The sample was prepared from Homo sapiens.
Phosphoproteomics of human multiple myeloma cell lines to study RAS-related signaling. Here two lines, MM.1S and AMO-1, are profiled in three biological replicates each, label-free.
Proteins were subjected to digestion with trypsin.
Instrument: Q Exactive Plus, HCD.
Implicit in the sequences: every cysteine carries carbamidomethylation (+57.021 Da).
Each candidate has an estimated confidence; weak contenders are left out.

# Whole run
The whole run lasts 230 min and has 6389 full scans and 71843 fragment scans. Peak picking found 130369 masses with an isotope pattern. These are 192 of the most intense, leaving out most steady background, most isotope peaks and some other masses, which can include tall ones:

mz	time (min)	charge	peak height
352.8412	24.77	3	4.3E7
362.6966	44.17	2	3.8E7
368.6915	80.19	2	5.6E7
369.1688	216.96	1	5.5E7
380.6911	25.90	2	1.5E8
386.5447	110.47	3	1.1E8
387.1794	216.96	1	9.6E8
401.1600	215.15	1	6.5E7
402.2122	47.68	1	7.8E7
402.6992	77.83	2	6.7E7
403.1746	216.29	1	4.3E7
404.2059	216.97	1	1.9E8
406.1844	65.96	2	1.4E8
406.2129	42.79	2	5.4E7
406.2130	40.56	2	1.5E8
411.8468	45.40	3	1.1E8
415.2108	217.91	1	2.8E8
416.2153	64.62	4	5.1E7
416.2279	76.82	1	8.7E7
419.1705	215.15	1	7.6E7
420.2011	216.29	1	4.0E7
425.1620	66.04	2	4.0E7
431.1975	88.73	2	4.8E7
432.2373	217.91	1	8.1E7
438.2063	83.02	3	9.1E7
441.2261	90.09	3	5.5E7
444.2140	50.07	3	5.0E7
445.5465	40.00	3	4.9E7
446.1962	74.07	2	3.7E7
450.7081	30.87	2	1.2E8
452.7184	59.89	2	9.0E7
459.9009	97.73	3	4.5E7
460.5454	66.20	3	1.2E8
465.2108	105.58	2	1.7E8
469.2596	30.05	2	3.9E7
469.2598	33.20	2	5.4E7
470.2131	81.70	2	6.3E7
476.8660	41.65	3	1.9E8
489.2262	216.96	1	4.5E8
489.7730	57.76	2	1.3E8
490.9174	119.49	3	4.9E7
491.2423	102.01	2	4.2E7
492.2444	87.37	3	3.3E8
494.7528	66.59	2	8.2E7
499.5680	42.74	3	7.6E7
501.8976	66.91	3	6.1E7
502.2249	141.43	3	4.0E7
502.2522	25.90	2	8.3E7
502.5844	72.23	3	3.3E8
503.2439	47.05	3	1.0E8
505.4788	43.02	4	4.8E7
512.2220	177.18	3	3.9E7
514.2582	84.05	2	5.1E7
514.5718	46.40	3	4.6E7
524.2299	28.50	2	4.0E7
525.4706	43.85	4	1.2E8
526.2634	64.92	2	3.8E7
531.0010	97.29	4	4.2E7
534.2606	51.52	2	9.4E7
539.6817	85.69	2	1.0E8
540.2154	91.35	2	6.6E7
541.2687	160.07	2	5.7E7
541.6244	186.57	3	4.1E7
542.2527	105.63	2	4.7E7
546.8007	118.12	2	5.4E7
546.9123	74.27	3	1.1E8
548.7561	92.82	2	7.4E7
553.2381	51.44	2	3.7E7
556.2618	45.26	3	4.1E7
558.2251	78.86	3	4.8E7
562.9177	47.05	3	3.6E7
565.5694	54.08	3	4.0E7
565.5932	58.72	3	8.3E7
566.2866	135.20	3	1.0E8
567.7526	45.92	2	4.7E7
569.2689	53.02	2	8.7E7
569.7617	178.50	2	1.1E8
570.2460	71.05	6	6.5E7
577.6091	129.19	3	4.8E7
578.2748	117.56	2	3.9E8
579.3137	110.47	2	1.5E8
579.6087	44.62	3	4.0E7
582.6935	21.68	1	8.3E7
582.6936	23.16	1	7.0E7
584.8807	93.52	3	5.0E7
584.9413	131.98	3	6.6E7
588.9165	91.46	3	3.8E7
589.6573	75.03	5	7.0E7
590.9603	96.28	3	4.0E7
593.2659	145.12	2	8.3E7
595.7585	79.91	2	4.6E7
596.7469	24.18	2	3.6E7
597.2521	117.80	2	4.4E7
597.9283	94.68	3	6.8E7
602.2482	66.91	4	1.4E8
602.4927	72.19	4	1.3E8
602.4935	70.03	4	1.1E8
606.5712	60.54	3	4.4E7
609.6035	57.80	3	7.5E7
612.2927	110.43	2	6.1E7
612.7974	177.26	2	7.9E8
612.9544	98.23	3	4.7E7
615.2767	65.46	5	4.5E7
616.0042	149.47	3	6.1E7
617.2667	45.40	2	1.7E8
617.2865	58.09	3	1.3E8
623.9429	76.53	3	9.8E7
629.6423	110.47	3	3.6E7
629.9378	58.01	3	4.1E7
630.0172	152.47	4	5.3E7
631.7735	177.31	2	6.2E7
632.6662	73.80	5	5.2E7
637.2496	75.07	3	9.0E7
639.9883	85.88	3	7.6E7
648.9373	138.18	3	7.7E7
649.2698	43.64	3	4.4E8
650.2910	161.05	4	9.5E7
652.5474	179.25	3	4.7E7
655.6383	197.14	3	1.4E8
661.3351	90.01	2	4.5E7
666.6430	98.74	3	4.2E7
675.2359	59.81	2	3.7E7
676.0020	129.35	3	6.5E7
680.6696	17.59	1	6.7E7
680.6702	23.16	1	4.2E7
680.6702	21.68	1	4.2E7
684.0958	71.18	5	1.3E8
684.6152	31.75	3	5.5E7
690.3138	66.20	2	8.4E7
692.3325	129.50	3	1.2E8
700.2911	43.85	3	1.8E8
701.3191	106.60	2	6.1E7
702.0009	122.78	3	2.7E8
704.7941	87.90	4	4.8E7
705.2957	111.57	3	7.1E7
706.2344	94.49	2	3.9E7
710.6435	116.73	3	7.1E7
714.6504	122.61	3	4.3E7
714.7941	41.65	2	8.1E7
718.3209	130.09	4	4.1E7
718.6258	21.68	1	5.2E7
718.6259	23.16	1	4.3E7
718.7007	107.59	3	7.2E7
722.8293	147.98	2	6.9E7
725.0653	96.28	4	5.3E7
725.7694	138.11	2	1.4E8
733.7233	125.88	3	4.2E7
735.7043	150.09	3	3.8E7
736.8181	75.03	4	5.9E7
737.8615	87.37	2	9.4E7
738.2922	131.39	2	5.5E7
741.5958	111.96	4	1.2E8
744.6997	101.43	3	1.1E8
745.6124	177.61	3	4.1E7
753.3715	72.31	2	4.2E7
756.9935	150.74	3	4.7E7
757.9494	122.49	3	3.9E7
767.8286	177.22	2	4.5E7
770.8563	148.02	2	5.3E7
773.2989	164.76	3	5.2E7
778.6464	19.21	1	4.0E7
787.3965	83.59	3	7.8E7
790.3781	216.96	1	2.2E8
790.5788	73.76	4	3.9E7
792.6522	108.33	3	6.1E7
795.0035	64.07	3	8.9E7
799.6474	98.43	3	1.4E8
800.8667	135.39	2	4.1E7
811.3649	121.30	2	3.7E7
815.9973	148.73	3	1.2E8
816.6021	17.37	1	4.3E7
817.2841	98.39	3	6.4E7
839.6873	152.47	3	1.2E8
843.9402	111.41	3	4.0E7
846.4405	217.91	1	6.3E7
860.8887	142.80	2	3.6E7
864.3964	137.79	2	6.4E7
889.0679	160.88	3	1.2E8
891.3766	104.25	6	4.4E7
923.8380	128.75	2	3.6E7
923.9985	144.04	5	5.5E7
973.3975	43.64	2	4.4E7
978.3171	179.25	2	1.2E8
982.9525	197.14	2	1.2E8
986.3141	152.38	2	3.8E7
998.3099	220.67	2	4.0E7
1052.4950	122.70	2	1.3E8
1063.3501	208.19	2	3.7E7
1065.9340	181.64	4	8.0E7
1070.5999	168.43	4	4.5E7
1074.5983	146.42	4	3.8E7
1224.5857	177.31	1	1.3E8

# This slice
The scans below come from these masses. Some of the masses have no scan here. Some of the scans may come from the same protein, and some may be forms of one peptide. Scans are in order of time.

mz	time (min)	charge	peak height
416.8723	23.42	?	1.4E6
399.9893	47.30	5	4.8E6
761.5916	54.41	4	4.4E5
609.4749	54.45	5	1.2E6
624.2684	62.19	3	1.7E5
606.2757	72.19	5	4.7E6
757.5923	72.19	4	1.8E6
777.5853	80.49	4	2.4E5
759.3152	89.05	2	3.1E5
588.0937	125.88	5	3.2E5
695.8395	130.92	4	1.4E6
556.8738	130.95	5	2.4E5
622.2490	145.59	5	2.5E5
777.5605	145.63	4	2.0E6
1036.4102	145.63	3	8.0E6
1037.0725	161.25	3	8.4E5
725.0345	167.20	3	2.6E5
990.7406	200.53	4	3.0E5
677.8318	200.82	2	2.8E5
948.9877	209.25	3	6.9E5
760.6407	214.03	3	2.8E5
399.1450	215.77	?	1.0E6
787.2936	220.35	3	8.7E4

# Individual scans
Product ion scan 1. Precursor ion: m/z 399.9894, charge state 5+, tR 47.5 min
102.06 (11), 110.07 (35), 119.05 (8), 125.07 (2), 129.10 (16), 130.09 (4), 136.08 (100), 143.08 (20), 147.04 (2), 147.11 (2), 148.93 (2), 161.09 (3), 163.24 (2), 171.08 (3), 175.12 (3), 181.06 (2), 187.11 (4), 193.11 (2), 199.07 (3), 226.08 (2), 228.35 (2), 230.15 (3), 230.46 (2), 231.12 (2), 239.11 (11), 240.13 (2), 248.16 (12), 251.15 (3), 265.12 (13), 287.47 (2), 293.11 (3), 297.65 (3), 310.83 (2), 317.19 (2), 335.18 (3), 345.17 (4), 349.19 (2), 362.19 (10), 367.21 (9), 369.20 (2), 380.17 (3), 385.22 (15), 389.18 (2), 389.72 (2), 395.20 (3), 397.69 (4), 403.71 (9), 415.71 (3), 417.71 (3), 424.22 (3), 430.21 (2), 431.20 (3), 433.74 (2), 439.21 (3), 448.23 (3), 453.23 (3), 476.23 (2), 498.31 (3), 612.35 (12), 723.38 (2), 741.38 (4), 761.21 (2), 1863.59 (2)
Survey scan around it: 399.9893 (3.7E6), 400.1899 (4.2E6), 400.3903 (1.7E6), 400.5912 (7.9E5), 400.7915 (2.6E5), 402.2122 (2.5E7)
Putative peptide: TS(ph)SKHKEDVYENLHTK 0.65 or TSS(ph)KHKEDVYENLHTK 0.20 or T(ph)SSKHKEDVYENLHTK 0.05
The doubt is over which residue is modified.
Fragment matches, taking the likeliest candidate:
- immonium E, 102.06
- immonium H, 110.07
- y1-H2O, 129.10
- y1-NH3, 130.09
- immonium Y, 136.08
- y1, 147.11
- b2-H3PO4, 171.08
- y3^2+, 193.11
- y2-H2O, 230.15
- internal-HT, 239.11
- y2, 248.16
- internal-LH, 251.15
- internal-YE-CO, 265.12
- internal-YE, 293.11
- y8^3+, 335.18
- y6-H2O^2+, 362.19
- y3-H2O, 367.21
- y3, 385.22
- y4, 498.31
- y5, 612.35
- y6-H2O, 723.38
- y6, 741.38

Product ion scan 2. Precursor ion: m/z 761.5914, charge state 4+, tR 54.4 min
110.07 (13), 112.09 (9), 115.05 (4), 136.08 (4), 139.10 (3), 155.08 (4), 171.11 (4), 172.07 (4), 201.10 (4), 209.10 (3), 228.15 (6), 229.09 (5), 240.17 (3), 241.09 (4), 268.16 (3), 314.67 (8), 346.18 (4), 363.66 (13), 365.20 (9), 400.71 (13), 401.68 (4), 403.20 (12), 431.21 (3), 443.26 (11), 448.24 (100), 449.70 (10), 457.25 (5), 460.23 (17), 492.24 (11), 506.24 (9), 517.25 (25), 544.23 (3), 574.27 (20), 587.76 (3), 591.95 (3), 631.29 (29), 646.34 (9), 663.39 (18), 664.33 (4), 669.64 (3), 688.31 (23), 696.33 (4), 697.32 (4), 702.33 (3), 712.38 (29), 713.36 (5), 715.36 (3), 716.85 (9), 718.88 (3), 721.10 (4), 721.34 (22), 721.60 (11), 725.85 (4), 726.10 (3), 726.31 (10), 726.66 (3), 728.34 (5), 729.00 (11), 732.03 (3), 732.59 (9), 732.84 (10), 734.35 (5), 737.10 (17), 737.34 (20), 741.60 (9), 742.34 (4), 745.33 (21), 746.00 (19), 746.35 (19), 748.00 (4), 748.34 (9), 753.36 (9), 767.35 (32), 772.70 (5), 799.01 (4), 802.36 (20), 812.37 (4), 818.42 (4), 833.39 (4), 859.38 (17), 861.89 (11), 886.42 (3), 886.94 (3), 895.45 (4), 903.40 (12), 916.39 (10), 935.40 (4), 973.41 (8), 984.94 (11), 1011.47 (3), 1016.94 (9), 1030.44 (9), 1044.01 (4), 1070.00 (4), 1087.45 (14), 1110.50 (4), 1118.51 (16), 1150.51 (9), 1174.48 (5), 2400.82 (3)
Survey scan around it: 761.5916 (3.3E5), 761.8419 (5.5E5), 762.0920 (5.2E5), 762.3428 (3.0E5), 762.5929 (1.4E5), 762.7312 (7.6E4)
Putative peptide: RAHT(ph)PTPGIYM(ox)GRPTHSGGGGGGGGGGGGGGGGR 0.90 or RAHTPT(ph)PGIYM(ox)GRPTHSGGGGGGGGGGGGGGGGR 0.10
The doubt is over which residue is modified.
Fragment matches, taking the likeliest candidate:
- immonium H, 110.07
- immonium R-NH3, 112.09
- internal-GG, 115.05
- immonium Y, 136.08
- internal-PG, 155.08
- internal-GI, 171.11
- internal-GGG, 172.07
- internal-AH, 209.10
- b2, 228.15
- internal-GGGG, 229.09
- internal-PGI, 268.16
- y4, 346.18
- b6-H2O^2+, 363.66
- b3, 365.20
- b8-H3PO4^2+, 400.71
- y12^2+, 401.68
- y5, 403.20
- b4-H3PO4, 448.24
- b8^2+, 449.70
- b9-H3PO4^2+, 457.25
- y6, 460.23
- b9^2+, 506.24
- y7, 517.25
- y17^2+, 544.23
- y8, 574.27
- y18^2+, 587.76
- y9, 631.29
- b6-H3PO4, 646.34
- y10, 688.31
- b6-H2O, 726.31
- b21^3+, 729.00
- p-H3PO4^4+, 737.10
- y11, 745.33
- b22^3+, 748.00
- b22^3+ isotope, 748.34
- y28^3+, 767.35
- y12, 802.36
- y22^2+, 833.39
- y13, 859.38
- y23^2+, 861.89
- y14, 916.39
- y24^2+, 935.40
- y15, 973.41
- y25-CH4SO^2+, 984.94
- b9, 1011.47
- y25^2+, 1016.94
- y16, 1030.44
- b21-H3PO4^2+, 1044.01
- y17, 1087.45
- y28-CH4SO^2+, 1118.51
- y28^2+, 1150.51
- y18, 1174.48

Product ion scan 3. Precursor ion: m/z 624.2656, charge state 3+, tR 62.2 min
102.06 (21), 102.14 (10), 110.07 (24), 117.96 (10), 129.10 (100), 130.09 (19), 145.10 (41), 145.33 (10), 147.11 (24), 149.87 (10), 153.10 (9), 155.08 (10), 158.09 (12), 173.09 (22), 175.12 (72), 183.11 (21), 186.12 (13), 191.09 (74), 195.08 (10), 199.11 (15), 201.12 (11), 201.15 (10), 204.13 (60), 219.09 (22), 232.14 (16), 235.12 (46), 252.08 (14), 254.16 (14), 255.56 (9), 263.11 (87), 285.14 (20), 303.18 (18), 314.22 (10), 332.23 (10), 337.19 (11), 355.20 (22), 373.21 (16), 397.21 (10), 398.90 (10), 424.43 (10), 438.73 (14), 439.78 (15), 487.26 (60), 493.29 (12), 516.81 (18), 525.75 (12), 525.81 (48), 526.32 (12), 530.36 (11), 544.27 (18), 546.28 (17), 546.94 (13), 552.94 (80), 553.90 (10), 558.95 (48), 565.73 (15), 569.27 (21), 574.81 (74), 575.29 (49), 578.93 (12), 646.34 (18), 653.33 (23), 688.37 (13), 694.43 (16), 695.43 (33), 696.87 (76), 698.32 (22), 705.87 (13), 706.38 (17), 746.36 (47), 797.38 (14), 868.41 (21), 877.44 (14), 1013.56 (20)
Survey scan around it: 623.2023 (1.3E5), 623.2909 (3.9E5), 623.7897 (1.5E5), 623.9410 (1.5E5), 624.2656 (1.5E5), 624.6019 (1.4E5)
Putative peptide: RPAS(ph)VS(ph)SSAAVEHEQR 0.25 or RPAS(ph)VSS(ph)SAAVEHEQR 0.20 or RPAS(ph)VSSS(ph)AAVEHEQR 0.20 or RPASVS(ph)S(ph)SAAVEHEQR 0.10
The doubt is over which residue is modified.
Fragment matches, taking the likeliest candidate:
- immonium E, 102.06
- immonium H, 110.07
- y1-NH3, 158.09
- y1, 175.12
- b2, 254.16
- y4^2+, 285.14
- y2, 303.18
- b5-H3PO4, 493.29
- y4, 569.27
- y5, 698.32
- y6, 797.38
- y7, 868.41

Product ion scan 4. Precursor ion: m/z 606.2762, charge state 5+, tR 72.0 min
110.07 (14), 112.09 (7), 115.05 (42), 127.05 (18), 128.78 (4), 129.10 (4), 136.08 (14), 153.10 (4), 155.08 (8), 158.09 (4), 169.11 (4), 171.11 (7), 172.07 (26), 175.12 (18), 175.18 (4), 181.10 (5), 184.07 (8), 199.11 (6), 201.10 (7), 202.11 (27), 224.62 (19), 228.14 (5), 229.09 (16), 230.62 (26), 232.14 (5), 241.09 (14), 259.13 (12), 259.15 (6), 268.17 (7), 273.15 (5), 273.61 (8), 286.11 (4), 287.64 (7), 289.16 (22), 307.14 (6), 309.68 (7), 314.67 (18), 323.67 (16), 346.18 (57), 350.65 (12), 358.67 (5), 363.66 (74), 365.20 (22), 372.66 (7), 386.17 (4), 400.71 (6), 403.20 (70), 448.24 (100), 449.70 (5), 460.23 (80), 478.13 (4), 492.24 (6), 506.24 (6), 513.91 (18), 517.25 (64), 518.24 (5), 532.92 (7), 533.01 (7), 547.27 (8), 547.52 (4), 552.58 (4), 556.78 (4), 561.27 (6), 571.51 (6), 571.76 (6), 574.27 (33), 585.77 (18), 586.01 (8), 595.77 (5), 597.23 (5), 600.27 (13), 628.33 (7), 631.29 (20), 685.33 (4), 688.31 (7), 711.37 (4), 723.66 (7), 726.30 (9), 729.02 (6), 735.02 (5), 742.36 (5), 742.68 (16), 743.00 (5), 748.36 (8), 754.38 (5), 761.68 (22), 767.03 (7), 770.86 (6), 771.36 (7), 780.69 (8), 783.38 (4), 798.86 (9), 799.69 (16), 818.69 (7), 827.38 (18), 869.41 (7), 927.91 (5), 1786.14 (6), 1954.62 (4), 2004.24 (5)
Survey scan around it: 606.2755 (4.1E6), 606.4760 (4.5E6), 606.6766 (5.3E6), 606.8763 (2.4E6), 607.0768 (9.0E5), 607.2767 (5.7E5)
Against scan 2, the neutral mass is about 15.99 Da lighter. Shared peaks include that scan's b9^2+, y4, y5, y6, y7, y8, y9 and y10. Shifted by that mass, divided by the ion's charge: that scan's b21^3+ to 723.66, b22^3+ to 742.68.
Putative peptide: RAHT(ph)PTPGIYMGRPTHSGGGGGGGGGGGGGGGGR 0.98
Fragment matches:
- immonium H, 110.07
- immonium R-NH3, 112.09
- internal-GG, 115.05
- immonium Y, 136.08
- internal-PG, 155.08
- y1-NH3, 158.09
- internal-GI, 171.11
- internal-GGG, 172.07
- y1, 175.12
- internal-PT-H2O, 181.10
- internal-PT, 199.11
- y5^2+, 202.11
- b4-H3PO4^2+, 224.62
- b2, 228.14
- internal-GGGG, 229.09
- y6^2+, 230.62
- y2, 232.14
- y7^2+, 259.13
- internal-PGI, 268.17
- b5-H3PO4^2+, 273.15
- b4^2+, 273.61
- y8^2+, 287.64
- y3, 289.16
- b6-H3PO4^2+, 323.67
- y4, 346.18
- b6-H2O^2+, 363.66
- b3, 365.20
- b6^2+, 372.66
- b8-H3PO4^2+, 400.71
- y5, 403.20
- b4-H3PO4, 448.24
- b8^2+, 449.70
- y6, 460.23
- b9^2+, 506.24
- y7, 517.25
- y8, 574.27
- y9, 631.29
- y10, 688.31
- b21^3+, 723.66
- b6-H2O, 726.30
- b22^3+, 742.68
- b23^3+, 761.68
- b24^3+, 780.69
- b25^3+, 799.69
- b26^3+, 818.69

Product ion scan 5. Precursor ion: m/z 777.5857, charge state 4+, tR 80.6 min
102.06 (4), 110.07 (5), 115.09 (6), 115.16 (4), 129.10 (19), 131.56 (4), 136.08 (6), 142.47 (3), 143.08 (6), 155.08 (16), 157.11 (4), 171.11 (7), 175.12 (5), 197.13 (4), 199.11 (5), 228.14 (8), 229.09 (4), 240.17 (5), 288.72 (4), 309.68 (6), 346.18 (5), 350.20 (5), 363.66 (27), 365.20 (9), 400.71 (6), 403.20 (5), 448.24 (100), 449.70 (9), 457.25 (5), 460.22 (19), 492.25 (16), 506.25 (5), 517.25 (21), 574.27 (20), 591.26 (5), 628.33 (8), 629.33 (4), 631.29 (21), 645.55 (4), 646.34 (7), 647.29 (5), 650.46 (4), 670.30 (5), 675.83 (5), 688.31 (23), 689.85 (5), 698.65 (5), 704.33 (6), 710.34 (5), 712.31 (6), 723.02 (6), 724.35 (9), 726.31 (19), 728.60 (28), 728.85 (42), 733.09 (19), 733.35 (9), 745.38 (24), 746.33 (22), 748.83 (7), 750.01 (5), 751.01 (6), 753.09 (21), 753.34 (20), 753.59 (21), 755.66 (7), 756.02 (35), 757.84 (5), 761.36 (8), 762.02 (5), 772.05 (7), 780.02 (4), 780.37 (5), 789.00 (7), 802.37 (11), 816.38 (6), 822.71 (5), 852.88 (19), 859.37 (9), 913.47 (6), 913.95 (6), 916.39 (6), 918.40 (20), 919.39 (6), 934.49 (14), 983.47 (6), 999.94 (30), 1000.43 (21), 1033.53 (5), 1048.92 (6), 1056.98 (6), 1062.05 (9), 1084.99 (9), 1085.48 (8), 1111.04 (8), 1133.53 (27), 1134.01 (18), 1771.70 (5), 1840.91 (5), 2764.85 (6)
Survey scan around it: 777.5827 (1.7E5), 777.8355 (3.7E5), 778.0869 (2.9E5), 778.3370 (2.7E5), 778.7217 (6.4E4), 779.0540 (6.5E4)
Against scan 4, this peptide measures about 79.97 Da heavier. Shared peaks include scan 4's y1, y4, y5, y6, y7, y8, y9 and y10.
Putative peptide: RAHT(ph)PTPGIYMGRPTHS(ph)GGGGGGGGGGGGGGGGR 0.55 or RAHT(ph)PTPGIYMGRPT(ph)HSGGGGGGGGGGGGGGGGR 0.35 or RAHTPT(ph)PGIYMGRPTHS(ph)GGGGGGGGGGGGGGGGR 0.05
The doubt is over which residue is modified.
Fragment matches, taking the likeliest candidate:
- immonium H, 110.07
- immonium Y, 136.08
- internal-PG, 155.08
- y1-H2O, 157.11
- internal-GI, 171.11
- y1, 175.12
- internal-PT, 199.11
- b2, 228.14
- internal-GGGG, 229.09
- y4, 346.18
- b6-H2O^2+, 363.66
- b3, 365.20
- b8-H3PO4^2+, 400.71
- y5, 403.20
- b4-H3PO4, 448.24
- b8^2+, 449.70
- b9-H3PO4^2+, 457.25
- y6, 460.22
- b9^2+, 506.25
- y7, 517.25
- y8, 574.27
- internal-PTPGIY, 629.33
- y9, 631.29
- b6-H3PO4, 646.34
- y10, 688.31
- b19^3+, 712.31
- b6-H2O, 726.31
- y21-H3PO4^2+, 746.33
- p-H3PO4^4+, 753.09
- p-H3PO4^4+ isotope, 753.34
- p-H3PO4^4+ 2nd isotope, 753.59
- y23-H3PO4^2+, 852.88
- y13, 859.37
- y14, 916.39
- y24-H3PO4^2+, 918.40
- y25-H3PO4^2+, 999.94
- y25^2+, 1048.92
- y27-H3PO4^2+, 1084.99
- y28-H3PO4^2+, 1133.53

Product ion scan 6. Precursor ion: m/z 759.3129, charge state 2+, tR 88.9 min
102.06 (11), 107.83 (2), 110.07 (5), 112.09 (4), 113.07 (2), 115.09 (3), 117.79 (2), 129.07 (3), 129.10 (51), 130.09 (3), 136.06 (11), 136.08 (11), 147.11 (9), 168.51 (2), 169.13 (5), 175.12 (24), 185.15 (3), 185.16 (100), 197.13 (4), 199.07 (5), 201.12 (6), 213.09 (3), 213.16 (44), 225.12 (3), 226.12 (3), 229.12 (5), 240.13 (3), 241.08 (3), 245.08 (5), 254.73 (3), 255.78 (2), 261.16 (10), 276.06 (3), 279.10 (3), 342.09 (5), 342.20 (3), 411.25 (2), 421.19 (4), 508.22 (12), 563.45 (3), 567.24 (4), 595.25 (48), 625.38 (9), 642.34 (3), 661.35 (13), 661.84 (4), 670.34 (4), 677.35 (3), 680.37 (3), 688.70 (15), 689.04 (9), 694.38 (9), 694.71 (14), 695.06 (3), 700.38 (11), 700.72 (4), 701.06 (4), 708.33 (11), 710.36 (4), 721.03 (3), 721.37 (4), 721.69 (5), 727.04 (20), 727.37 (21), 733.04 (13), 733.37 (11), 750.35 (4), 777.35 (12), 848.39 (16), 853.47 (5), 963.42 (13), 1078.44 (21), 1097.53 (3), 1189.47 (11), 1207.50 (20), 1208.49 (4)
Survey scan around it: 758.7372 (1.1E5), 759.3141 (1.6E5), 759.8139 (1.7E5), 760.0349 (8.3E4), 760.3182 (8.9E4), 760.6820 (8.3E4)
Putative peptide: IVEDDAS(ph)ISSCNK 0.99
Fragment matches:
- immonium E, 102.06
- y1-H2O, 129.10
- y1-NH3, 130.09
- y1, 147.11
- a2, 185.16
- internal-IS, 201.12
- b2, 213.16
- internal-VE, 229.12
- internal-ED, 245.08
- y2, 261.16
- b3, 342.20
- y3, 421.19
- y4, 508.22
- y5, 595.25
- y6, 708.33
- y7-H3PO4, 777.35
- y8-H3PO4, 848.39
- y9-H3PO4, 963.42
- y10-H3PO4, 1078.44
- y11-H3PO4, 1207.50

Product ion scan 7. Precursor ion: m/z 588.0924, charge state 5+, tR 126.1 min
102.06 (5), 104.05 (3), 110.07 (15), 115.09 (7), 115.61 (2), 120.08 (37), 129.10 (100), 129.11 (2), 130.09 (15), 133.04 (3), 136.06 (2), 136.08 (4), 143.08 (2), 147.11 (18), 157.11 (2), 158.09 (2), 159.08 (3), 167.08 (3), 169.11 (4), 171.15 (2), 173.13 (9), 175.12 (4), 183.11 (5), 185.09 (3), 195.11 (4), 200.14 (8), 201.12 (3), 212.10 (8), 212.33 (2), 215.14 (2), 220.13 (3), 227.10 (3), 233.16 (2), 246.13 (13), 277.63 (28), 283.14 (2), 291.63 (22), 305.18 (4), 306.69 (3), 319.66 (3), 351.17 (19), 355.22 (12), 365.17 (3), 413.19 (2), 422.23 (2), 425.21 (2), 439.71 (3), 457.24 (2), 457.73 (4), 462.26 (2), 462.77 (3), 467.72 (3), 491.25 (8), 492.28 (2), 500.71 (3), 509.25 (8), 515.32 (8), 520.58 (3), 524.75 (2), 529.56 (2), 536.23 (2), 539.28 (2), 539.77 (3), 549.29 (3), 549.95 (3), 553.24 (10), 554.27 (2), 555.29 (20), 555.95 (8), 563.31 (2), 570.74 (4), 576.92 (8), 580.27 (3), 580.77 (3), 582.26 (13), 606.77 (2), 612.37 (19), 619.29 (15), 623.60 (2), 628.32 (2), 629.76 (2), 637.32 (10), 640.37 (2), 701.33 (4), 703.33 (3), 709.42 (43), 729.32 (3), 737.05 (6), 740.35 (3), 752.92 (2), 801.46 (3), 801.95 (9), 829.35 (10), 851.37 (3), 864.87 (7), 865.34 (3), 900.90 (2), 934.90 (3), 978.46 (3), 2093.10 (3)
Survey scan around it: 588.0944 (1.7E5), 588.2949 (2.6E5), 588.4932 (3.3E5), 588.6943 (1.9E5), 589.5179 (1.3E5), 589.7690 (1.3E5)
Putative peptide: RAHGCFPEGRS(ph)PPGAAASAAAKPPPLSAK 0.99
Fragment matches:
- immonium E, 102.06
- immonium H, 110.07
- internal-AA-CO, 115.09
- immonium F, 120.08
- y1-H2O, 129.10
- a1, 129.11
- y1-NH3, 130.09
- immonium C(cam), 133.04
- internal-AA, 143.08
- y1, 147.11
- internal-AS, 159.08
- b3^2+, 183.11
- internal-PP, 195.11
- y2-H2O, 200.14
- y2-NH3, 201.12
- internal-PE, 227.10
- b5^2+, 291.63
- y3, 305.18
- y6^2+, 306.69
- y7^2+, 355.22
- b6^2+, 365.17
- b4, 422.23
- internal-PPPLS, 492.28
- y5, 515.32
- b14^3+, 529.56
- b15^3+, 553.24
- b16^3+, 576.92
- b5, 582.26
- y6, 612.37
- b11-H3PO4^2+, 619.29
- y14^2+, 640.37
- a6, 701.33
- y7, 709.42
- b6, 729.32
- y17^2+, 752.92
- y18^2+, 801.46
- b15^2+, 829.35
- b16^2+, 864.87
- b18-H2O^2+, 934.90

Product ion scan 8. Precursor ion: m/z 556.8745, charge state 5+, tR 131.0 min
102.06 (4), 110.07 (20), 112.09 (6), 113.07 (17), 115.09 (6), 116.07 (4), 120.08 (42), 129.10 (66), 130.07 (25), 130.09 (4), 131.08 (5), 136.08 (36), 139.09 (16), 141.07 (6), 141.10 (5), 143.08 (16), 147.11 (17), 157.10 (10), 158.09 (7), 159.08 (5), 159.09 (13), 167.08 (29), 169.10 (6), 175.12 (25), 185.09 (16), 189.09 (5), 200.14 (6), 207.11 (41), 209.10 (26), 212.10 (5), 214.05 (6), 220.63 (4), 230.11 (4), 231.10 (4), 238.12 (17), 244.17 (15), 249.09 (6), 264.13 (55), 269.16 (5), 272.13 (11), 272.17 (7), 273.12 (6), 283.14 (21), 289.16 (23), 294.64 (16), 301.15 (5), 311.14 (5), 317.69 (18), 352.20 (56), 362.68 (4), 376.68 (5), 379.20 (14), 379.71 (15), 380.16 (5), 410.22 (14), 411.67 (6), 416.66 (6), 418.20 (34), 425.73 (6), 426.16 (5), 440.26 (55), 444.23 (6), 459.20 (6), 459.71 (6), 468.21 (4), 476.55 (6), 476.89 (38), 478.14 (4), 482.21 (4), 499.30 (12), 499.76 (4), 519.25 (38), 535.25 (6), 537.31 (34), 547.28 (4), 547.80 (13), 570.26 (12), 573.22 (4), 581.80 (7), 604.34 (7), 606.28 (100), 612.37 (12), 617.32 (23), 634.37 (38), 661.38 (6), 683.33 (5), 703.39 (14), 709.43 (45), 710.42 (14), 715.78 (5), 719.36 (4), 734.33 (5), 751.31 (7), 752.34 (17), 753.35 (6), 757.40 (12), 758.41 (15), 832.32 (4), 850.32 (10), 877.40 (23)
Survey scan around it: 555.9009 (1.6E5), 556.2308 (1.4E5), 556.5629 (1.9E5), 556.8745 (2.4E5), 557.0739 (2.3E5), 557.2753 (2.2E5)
Compared with scan 7, this peptide measures about 156.09 Da lighter. The peaks in common include that scan's y1, y6 and y7. Moved by the same mass, divided by the ion's charge: scan 7's b6 to 573.22 (b5 here), b15^2+ to 751.31 (b14^2+ here).
Putative peptide: AHGCFPEGRS(ph)PPGAAASAAAKPPPLSAK 0.90
Fragment matches:
- immonium E, 102.06
- immonium H, 110.07
- immonium R-NH3, 112.09
- immonium F, 120.08
- y1-H2O, 129.10
- y1-NH3, 130.09
- y1, 147.11
- y2-H2O, 200.14
- b2, 209.10
- b4, 426.16
- b5, 573.22
- y6, 612.37
- y7, 709.43
- b13^2+, 715.78
- b14^2+, 751.31

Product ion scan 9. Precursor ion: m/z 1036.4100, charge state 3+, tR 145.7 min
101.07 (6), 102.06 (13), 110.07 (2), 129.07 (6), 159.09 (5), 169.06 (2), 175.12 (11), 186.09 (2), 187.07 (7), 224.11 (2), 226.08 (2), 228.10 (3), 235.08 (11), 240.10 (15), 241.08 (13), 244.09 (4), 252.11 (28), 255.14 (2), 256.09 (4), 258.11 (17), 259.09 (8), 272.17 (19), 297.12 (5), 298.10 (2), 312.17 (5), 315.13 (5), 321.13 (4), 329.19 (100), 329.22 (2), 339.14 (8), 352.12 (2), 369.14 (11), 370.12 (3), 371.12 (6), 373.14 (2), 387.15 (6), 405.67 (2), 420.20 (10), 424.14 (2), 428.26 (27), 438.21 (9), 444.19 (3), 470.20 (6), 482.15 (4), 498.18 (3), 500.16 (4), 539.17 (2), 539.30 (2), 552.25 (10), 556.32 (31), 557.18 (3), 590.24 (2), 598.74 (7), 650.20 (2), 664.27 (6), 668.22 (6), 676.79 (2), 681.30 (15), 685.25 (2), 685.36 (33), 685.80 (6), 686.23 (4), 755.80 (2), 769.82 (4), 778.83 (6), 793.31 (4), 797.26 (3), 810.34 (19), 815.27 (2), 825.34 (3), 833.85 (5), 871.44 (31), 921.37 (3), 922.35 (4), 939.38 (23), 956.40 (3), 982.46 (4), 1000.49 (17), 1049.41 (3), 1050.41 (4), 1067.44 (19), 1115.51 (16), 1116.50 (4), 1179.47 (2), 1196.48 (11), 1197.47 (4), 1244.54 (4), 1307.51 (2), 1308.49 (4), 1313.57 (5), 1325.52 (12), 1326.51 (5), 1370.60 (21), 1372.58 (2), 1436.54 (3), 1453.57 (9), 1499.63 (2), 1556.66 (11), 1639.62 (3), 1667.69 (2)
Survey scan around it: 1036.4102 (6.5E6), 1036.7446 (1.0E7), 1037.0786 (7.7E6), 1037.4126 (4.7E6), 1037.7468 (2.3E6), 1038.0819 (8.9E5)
Putative peptide: NHSVNEEEQEEQGEGS(ph)EDEWEQVGPR 0.99
Fragment matches:
- immonium Q, 101.07
- immonium E, 102.06
- immonium H, 110.07
- immonium W, 159.09
- internal-GE-H2O, 169.06
- y1, 175.12
- internal-QG, 186.09
- internal-GE, 187.07
- a2, 224.11
- internal-NE-H2O, 226.08
- b2-NH3, 235.08
- internal-EQ-H2O, 240.10
- internal-EE-H2O, 241.08
- internal-NE, 244.09
- b2, 252.11
- y2-NH3, 255.14
- internal-EQ, 258.11
- internal-EE, 259.09
- y2, 272.17
- internal-EQG-H2O, 297.12
- y3-NH3, 312.17
- internal-EQG, 315.13
- b3-H2O, 321.13
- y3, 329.19
- b3, 339.14
- internal-NEE, 373.14
- b7^2+, 405.67
- b4-H2O, 420.20
- y4, 428.26
- b4, 438.21
- internal-WEQ, 444.19
- b8^2+, 470.20
- y5-NH3, 539.30
- b5, 552.25
- y5, 556.32
- b10^2+, 598.74
- b6-NH3, 664.27
- b6, 681.30
- y6, 685.36
- y12-H3PO4^2+, 685.80
- b13^2+, 755.80
- y14-H3PO4^2+, 778.83
- b7-NH3, 793.31
- b7, 810.34
- y7, 871.44
- b8-H2O, 921.37
- b8-NH3, 922.35
- b8, 939.38
- y8-H2O, 982.46
- y8, 1000.49
- b9-NH3, 1050.41
- b9, 1067.44
- y9, 1115.51
- b10-NH3, 1179.47
- b10, 1196.48
- b11-H2O, 1307.51
- b11-NH3, 1308.49
- y11-H3PO4, 1313.57
- b11, 1325.52
- y22-H2O^2+, 1326.51
- y12-H3PO4, 1370.60
- b12-NH3, 1436.54
- b12, 1453.57
- y13-H3PO4, 1499.63
- y14-H3PO4, 1556.66

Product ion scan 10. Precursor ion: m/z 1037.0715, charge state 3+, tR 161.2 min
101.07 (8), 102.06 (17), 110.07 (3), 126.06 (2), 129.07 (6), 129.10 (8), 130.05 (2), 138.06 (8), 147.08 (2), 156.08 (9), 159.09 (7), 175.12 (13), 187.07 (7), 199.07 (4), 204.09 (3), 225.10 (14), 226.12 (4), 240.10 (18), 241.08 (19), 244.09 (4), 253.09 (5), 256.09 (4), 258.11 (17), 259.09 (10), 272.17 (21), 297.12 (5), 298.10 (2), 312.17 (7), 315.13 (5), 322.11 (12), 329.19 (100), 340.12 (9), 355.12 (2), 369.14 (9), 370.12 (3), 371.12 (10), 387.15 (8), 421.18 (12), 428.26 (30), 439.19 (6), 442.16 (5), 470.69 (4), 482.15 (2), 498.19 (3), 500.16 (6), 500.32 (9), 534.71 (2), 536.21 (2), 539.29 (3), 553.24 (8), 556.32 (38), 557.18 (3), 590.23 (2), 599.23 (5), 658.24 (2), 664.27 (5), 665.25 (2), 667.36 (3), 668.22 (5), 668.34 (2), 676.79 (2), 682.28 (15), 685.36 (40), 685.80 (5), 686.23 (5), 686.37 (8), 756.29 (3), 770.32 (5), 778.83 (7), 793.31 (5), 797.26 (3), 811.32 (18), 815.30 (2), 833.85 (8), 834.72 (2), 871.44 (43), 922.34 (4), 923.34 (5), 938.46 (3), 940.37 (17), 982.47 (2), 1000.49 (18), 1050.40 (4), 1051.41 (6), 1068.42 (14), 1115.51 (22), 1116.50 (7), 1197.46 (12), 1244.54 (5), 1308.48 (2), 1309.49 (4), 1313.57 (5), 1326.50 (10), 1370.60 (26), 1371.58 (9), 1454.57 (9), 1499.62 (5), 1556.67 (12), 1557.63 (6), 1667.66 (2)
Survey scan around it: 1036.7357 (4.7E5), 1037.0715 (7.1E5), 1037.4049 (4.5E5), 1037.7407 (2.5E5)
Putative peptide: N(deam)HS(ph)VNEEEQEEQGEGSEDEWEQVGPR isolated at M+1 0.90
Fragment matches:
- immonium Q, 101.07
- immonium E, 102.06
- immonium H, 110.07
- immonium W, 159.09
- y1, 175.12
- internal-GE, 187.07
- a2, 225.10
- internal-EQ-H2O, 240.10
- internal-EE-H2O, 241.08
- internal-NE, 244.09
- b2, 253.09
- internal-EQ, 258.11
- internal-EE, 259.09
- y2, 272.17
- internal-EQG-H2O, 297.12
- y3-NH3, 312.17
- internal-EQG, 315.13
- b3-H3PO4, 322.11
- y3, 329.19
- internal-EEQ-H2O, 369.14
- internal-EEQ, 387.15
- b4-H3PO4, 421.18
- y4, 428.26
- y5-NH3, 539.29
- y5, 556.32
- b10-H3PO4^2+, 590.23
- b6-H3PO4, 664.27
- y6-H2O, 667.36
- y6-NH3, 668.34
- y6, 685.36
- y12-H2O^2+, 685.80
- y14-H2O^2+, 778.83
- b7-H3PO4, 793.31
- y7, 871.44
- y8-H2O, 982.47
- y8, 1000.49
- b9-H3PO4, 1050.40
- b9-H3PO4 isotope, 1051.41
- y9, 1115.51
- y11-H2O, 1313.57
- y12-H2O, 1370.60
- y12-NH3, 1371.58
- y14-H2O, 1556.67
- y14-NH3, 1557.63

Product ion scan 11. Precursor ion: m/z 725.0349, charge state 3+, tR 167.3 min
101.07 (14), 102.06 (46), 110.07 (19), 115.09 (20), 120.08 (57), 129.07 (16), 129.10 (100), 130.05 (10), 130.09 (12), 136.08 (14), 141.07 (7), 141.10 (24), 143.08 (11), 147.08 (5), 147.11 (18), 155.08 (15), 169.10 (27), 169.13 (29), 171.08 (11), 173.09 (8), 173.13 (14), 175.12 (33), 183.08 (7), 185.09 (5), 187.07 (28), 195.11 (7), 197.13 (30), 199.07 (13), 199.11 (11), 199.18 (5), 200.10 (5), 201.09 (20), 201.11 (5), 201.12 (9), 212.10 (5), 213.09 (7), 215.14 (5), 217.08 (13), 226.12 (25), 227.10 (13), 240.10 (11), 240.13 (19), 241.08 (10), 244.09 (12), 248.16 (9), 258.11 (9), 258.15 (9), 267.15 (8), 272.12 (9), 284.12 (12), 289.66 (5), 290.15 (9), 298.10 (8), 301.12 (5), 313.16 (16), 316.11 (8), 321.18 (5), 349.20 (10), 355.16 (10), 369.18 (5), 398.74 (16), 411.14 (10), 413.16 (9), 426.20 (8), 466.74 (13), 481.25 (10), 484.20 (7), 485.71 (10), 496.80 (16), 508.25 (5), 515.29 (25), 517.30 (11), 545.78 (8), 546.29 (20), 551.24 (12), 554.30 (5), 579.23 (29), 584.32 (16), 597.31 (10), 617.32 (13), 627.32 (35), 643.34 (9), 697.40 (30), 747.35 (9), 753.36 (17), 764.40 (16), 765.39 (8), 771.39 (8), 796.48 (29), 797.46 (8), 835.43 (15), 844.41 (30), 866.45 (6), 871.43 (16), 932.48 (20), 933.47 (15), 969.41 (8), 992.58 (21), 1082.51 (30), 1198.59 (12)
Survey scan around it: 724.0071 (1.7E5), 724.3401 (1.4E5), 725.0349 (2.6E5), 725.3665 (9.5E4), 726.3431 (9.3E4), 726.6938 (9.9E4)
Putative peptide: KYEQGFITDPVVLS(ph)PKDR isolated at M+1 0.98
Fragment matches:
- immonium Q, 101.07
- immonium E, 102.06
- immonium F, 120.08
- immonium Y, 136.08
- y1, 175.12
- y2, 290.15
- y6-H3PO4^2+, 349.20
- y7-H3PO4^2+, 398.74
- y9-H3PO4^2+, 496.80
- y4, 515.29
- y9^2+, 545.78
- y9^2+ isotope, 546.29
- y5-H3PO4, 584.32
- y6-H3PO4, 697.40
- b6, 753.36
- y7-H3PO4, 796.48
- b7, 866.45
- b16-NH3^2+, 933.47
- y9-H3PO4, 992.58
- b9, 1082.51

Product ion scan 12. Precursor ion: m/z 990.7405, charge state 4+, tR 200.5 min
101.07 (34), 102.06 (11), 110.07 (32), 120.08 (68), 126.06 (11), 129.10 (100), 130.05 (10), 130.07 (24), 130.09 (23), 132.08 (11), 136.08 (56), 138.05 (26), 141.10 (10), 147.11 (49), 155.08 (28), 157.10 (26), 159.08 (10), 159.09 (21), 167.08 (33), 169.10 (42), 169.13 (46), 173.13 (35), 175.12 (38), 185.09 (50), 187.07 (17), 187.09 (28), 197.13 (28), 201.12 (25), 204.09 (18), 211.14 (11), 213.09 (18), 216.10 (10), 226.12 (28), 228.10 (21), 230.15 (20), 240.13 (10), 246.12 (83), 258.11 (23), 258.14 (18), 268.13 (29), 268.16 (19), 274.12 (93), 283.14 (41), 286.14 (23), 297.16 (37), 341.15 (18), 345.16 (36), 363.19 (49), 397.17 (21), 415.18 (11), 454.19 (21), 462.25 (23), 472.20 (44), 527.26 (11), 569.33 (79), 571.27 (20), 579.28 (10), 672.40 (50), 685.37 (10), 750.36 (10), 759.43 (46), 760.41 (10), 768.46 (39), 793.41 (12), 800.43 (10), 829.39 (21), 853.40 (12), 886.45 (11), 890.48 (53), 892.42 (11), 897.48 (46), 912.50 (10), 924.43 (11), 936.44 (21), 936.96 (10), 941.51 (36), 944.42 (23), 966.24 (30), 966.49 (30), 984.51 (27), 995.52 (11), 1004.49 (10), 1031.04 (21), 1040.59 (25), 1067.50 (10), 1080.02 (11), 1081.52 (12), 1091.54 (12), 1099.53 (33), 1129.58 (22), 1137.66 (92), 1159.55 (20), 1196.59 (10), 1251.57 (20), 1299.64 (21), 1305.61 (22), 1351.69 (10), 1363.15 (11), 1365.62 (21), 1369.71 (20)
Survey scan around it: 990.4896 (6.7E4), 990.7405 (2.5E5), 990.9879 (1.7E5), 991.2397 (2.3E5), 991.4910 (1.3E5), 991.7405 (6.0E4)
Putative peptide: SWASLFHDSKPSSSSPVAYVETKYS(ph)PPAISPLVSEK isolated at M+1 0.80
Fragment matches:
- immonium E, 102.06
- immonium H, 110.07
- immonium F, 120.08
- y1-H2O, 129.10
- y1-NH3, 130.09
- immonium Y, 136.08
- internal-PA-CO, 141.10
- y1, 147.11
- internal-PS-CO, 157.10
- internal-AS, 159.08
- immonium W, 159.09
- internal-PS-H2O, 167.08
- internal-PA, 169.10
- internal-PV-CO, 169.13
- internal-SL-CO, 173.13
- internal-PS, 185.09
- internal-PV, 197.13
- internal-SL, 201.12
- internal-PL, 211.14
- internal-TK, 230.15
- a2, 246.12
- y2-H2O, 258.14
- internal-PVA, 268.16
- b2, 274.12
- b3, 345.16
- y3, 363.19
- y4, 462.25
- b5-H2O, 527.26
- y11^2+, 569.33
- b10-H2O^2+, 571.27
- y6, 672.40
- y13-H3PO4^2+, 685.37
- b14-H2O^2+, 750.36
- y7, 759.43
- b7, 829.39
- b17-NH3^2+, 892.42
- b18^2+, 936.44
- b8, 944.42
- y18-H3PO4^2+, 995.52
- y19-H3PO4^2+, 1031.04
- y10, 1040.59
- b20^2+, 1067.50
- y19^2+, 1080.02
- y20^2+, 1129.58
- y11, 1137.66
- b10, 1159.55
- y24-H2O^2+, 1299.64
- y26-H3PO4^2+, 1351.69

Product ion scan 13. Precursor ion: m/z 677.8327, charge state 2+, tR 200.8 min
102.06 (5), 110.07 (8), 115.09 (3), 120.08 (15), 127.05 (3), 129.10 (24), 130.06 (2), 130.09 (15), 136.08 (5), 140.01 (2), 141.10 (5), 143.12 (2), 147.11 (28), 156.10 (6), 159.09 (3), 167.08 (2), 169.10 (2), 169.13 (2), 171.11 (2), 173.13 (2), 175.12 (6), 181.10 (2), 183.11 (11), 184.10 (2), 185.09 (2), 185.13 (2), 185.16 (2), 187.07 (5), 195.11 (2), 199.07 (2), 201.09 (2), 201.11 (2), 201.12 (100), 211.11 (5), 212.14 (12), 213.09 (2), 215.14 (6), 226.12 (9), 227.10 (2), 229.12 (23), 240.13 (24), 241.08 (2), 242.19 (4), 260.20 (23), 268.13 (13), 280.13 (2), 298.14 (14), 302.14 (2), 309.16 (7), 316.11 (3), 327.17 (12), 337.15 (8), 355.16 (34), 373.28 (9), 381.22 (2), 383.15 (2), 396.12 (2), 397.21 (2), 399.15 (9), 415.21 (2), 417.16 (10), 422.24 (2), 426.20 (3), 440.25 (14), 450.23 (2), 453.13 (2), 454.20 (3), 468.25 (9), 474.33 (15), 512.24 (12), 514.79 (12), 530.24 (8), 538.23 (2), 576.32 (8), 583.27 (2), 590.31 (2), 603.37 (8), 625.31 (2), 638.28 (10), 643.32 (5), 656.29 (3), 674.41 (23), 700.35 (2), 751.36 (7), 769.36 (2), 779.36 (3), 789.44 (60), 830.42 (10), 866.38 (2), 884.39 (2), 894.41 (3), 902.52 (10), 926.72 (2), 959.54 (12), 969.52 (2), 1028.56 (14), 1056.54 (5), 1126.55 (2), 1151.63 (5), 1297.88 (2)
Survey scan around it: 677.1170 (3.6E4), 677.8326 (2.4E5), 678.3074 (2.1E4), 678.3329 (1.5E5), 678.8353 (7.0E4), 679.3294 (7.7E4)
Putative peptide: DLS(ph)GLDAETLLK 0.99
Fragment matches:
- immonium E, 102.06
- y1-H2O, 129.10
- y1-NH3, 130.09
- internal-GL-CO, 143.12
- y1, 147.11
- internal-GL, 171.11
- internal-DA, 187.07
- internal-AE, 201.09
- a2, 201.12
- b2-H2O, 211.11
- internal-TL, 215.14
- b2, 229.12
- y2-H2O, 242.19
- y2, 260.20
- b3-H3PO4, 298.14
- internal-AET, 302.14
- internal-DAE, 316.11
- b4-H3PO4, 355.16
- y3, 373.28
- b3, 396.12
- internal-DAET, 417.16
- b4, 453.13
- b5-H3PO4, 468.25
- y4, 474.33
- y10-H3PO4^2+, 514.79
- b6-H3PO4, 583.27
- y5, 603.37
- y6, 674.41
- y7, 789.44
- y8, 902.52
- y9, 959.54
- y10-H3PO4, 1028.56
- y10, 1126.55

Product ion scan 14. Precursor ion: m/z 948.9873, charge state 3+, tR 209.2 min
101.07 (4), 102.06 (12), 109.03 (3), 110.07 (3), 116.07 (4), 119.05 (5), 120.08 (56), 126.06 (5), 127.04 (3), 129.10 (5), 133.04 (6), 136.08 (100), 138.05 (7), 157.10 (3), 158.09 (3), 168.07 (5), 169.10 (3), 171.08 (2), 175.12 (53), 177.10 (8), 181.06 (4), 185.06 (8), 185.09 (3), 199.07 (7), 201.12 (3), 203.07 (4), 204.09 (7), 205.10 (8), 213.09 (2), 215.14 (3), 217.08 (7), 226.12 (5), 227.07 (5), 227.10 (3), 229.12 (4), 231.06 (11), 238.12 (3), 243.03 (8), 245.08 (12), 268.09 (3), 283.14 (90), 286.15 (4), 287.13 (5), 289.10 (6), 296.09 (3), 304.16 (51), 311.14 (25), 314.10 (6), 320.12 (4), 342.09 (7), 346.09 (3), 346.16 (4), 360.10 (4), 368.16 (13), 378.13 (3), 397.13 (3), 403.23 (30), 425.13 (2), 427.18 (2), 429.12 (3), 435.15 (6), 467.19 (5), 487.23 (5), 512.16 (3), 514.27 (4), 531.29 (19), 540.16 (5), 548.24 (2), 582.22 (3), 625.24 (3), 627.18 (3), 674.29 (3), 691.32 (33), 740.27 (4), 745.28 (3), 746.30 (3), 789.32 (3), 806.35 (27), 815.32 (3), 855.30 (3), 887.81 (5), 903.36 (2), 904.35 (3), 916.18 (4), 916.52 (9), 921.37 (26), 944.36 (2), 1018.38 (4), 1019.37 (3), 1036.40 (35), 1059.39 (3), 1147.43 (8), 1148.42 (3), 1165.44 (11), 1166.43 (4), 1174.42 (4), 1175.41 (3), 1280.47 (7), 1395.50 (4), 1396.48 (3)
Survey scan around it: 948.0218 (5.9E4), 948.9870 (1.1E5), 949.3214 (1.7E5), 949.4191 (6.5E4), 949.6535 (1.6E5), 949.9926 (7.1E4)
Putative peptide: YFGFDDLS(ph)ES(ph)EDDEDDDCQVER 0.99
Fragment matches:
- immonium Q, 101.07
- immonium E, 102.06
- immonium F, 120.08
- immonium C(cam), 133.04
- immonium Y, 136.08
- y1-NH3, 158.09
- y1, 175.12
- internal-FG-CO, 177.10
- internal-DL-CO, 201.12
- internal-DD-CO, 203.07
- internal-FG, 205.10
- internal-ED-CO, 217.08
- internal-ED-H2O, 227.07
- internal-DL, 229.12
- internal-DD, 231.06
- internal-ED, 245.08
- a2, 283.14
- y2-H2O, 286.15
- y2-NH3, 287.13
- internal-CQ, 289.10
- y2, 304.16
- b2, 311.14
- internal-GFD, 320.12
- internal-EDD-H2O, 342.09
- internal-DDD, 346.09
- y5^2+, 346.16
- internal-EDD, 360.10
- b3, 368.16
- internal-FDD, 378.13
- y3, 403.23
- internal-GFDD, 435.15
- internal-FGFD, 467.19
- y4, 531.29
- y5-NH3, 674.29
- y5, 691.32
- b6, 745.28
- y6-NH3, 789.32
- y6, 806.35
- y7-H2O, 903.36
- y7-NH3, 904.35
- y7, 921.37
- y8-H2O, 1018.38
- y8-NH3, 1019.37
- y8, 1036.40
- y9-H2O, 1147.43
- y9-NH3, 1148.42
- y9, 1165.44
- y10, 1280.47
- y11, 1395.50

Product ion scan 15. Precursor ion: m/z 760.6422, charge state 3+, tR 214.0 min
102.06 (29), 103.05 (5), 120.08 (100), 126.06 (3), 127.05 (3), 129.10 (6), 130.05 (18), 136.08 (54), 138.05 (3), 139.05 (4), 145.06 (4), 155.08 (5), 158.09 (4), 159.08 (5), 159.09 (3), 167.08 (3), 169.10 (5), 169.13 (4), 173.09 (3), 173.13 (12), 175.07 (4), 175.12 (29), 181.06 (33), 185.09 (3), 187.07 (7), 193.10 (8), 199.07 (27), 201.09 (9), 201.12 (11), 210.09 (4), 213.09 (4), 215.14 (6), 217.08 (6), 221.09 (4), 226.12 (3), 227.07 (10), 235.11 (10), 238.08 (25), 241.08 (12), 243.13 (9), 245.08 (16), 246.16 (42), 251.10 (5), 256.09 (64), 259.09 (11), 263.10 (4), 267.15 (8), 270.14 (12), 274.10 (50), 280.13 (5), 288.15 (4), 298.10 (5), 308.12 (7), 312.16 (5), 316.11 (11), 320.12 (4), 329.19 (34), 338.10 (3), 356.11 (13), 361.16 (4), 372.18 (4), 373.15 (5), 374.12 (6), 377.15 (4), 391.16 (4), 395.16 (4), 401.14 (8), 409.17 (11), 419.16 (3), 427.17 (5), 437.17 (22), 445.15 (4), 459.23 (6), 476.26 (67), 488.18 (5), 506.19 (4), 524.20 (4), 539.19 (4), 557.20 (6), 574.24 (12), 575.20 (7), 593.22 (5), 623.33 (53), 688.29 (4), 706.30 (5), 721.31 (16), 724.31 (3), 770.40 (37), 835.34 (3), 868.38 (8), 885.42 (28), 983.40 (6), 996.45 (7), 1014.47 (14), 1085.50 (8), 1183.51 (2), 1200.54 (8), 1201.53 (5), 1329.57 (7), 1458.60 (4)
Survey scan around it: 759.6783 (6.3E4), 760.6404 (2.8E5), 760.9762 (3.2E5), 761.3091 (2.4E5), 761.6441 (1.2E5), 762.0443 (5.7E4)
Putative peptide: (ac)-SSGYSSLEEDAEDFFFT(ph)AR 0.99
Fragment matches:
- a1, 102.06
- immonium F, 120.08
- internal-SG-H2O, 127.05
- b1, 130.05
- immonium Y, 136.08
- internal-SG, 145.06
- y1-NH3, 158.09
- internal-DA-CO, 159.08
- internal-AE-CO, 173.09
- internal-SL-CO, 173.13
- internal-SS, 175.07
- y1, 175.12
- internal-DA, 187.07
- internal-GY-CO, 193.10
- b2-H2O, 199.07
- internal-AE, 201.09
- internal-SL, 201.12
- internal-LE-CO, 215.14
- b2, 217.08
- internal-GY, 221.09
- internal-ED-H2O, 227.07
- internal-DF-CO, 235.11
- internal-EE-H2O, 241.08
- internal-LE, 243.13
- internal-ED, 245.08
- y2, 246.16
- internal-YS, 251.10
- b3-H2O, 256.09
- internal-EE, 259.09
- internal-DF, 263.10
- internal-SSL-H2O, 270.14
- b3, 274.10
- internal-SSL, 288.15
- internal-EDA-H2O, 298.10
- internal-SGY, 308.12
- y5-H3PO4^2+, 312.16
- internal-EDA, 316.11
- y3-H3PO4, 329.19
- internal-EED-H2O, 356.11
- y5^2+, 361.16
- internal-LEE, 372.18
- internal-EED, 374.12
- internal-SGYS, 395.16
- b4-H2O, 419.16
- y3, 427.17
- b4, 437.17
- internal-EEDA, 445.15
- y4-H3PO4, 476.26
- b5-H2O, 506.19
- b5, 524.20
- y4, 574.24
- b6-H2O, 593.22
- y5-H3PO4, 623.33
- b7-H2O, 706.30
- y5, 721.31
- b7, 724.31
- y6-H3PO4, 770.40
- y13^2+, 835.34
- y6, 868.38
- y7-H3PO4, 885.42
- y7, 983.40
- y8-H3PO4, 1014.47
- y9-H3PO4, 1085.50
- y10-H3PO4, 1200.54
- y11-H3PO4, 1329.57
- y12-H3PO4, 1458.60

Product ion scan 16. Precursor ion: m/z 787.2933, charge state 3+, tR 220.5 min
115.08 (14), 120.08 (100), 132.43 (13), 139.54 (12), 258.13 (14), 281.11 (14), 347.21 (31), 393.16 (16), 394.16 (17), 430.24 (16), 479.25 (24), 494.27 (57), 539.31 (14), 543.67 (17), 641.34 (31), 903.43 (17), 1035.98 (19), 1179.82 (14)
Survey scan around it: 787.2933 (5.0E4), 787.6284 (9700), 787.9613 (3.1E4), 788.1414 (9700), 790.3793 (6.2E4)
Putative peptide: (ac)-SSGYS(ph)S(ph)LEEDAEDFFFTAR 0.10 or (ac)-SS(ph)GYSS(ph)LEEDAEDFFFTAR 0.05 or (ac)-S(ph)SGYSS(ph)LEEDAEDFFFTAR 0.05 or (ac)-SS(ph)GYS(ph)SLEEDAEDFFFTAR 0.05
The doubt is over which residue is modified.
Fragment matches, taking the likeliest candidate:
- immonium F, 120.08
- y3, 347.21
- y4, 494.27
- y5, 641.34
- y7, 903.43

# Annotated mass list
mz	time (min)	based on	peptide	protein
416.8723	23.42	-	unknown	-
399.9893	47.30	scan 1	TS(ph)SKHKEDVYENLHTK (site uncertain)	PTPN6
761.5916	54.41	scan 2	RAHT(ph)PTPGIYM(ox)GRPTHSGGGGGGGGGGGGGGGGR (site uncertain)	TRA2A
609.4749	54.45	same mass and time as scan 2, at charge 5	RAHT(ph)PTPGIYM(ox)GRPTHSGGGGGGGGGGGGGGGGR (site uncertain)	TRA2A
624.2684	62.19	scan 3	RPAS(ph)VS(ph)SSAAVEHEQR (only a guess)	IRF2BP2, if the peptide is right
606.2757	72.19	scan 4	RAHT(ph)PTPGIYMGRPTHSGGGGGGGGGGGGGGGGR	TRA2A
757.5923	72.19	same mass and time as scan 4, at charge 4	RAHT(ph)PTPGIYMGRPTHSGGGGGGGGGGGGGGGGR	TRA2A
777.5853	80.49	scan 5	RAHT(ph)PTPGIYMGRPTHS(ph)GGGGGGGGGGGGGGGGR (site uncertain)	TRA2A
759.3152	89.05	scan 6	IVEDDAS(ph)ISSCNK	WAPL
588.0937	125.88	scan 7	RAHGCFPEGRS(ph)PPGAAASAAAKPPPLSAK	IRF2BP2
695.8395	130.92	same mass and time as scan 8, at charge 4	AHGCFPEGRS(ph)PPGAAASAAAKPPPLSAK	IRF2BP2
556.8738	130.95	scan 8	AHGCFPEGRS(ph)PPGAAASAAAKPPPLSAK	IRF2BP2
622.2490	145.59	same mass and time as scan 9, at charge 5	NHSVNEEEQEEQGEGS(ph)EDEWEQVGPR	USP10
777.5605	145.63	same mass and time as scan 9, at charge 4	NHSVNEEEQEEQGEGS(ph)EDEWEQVGPR	USP10
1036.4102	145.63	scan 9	NHSVNEEEQEEQGEGS(ph)EDEWEQVGPR	USP10
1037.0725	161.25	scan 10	N(deam)HS(ph)VNEEEQEEQGEGSEDEWEQVGPR isolated at M+1	USP10
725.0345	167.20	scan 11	KYEQGFITDPVVLS(ph)PKDR isolated at M+1	IMPDH2
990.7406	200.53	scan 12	SWASLFHDSKPSSSSPVAYVETKYS(ph)PPAISPLVSEK isolated at M+1 (uncertain)	USP10, if the peptide is right
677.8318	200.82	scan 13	DLS(ph)GLDAETLLK	PTPN6
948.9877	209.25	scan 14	YFGFDDLS(ph)ES(ph)EDDEDDDCQVER	WAPL
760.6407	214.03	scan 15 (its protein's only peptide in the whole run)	(ac)-SSGYSSLEEDAEDFFFT(ph)AR	RASSF3 (rests on one peptide)
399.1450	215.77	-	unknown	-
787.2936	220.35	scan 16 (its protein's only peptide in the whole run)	(ac)-SSGYS(ph)S(ph)LEEDAEDFFFTAR (only a guess)	RASSF3, if the peptide is right (rests on one peptide)

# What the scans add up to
- Scans 1 and 13: 2 peptides of Tyrosine-protein phosphatase non-receptor type 6 (PTPN6, P29350). These scans cover residues 8-19 and 555-570 of its 595 residues.
- Scans 6 and 14: 2 peptides of Wings apart-like protein homolog (WAPL, Q7Z5K2). These scans cover residues 150-162 and 452-473 of its 1190 residues.
- Scans 7 and 8: 2 peptides of Interferon regulatory factor 2-binding protein 2 (IRF2BP2, Q7Z5L9). These scans cover residues 61-89 of its 587 residues. Scan 3 may belong here too.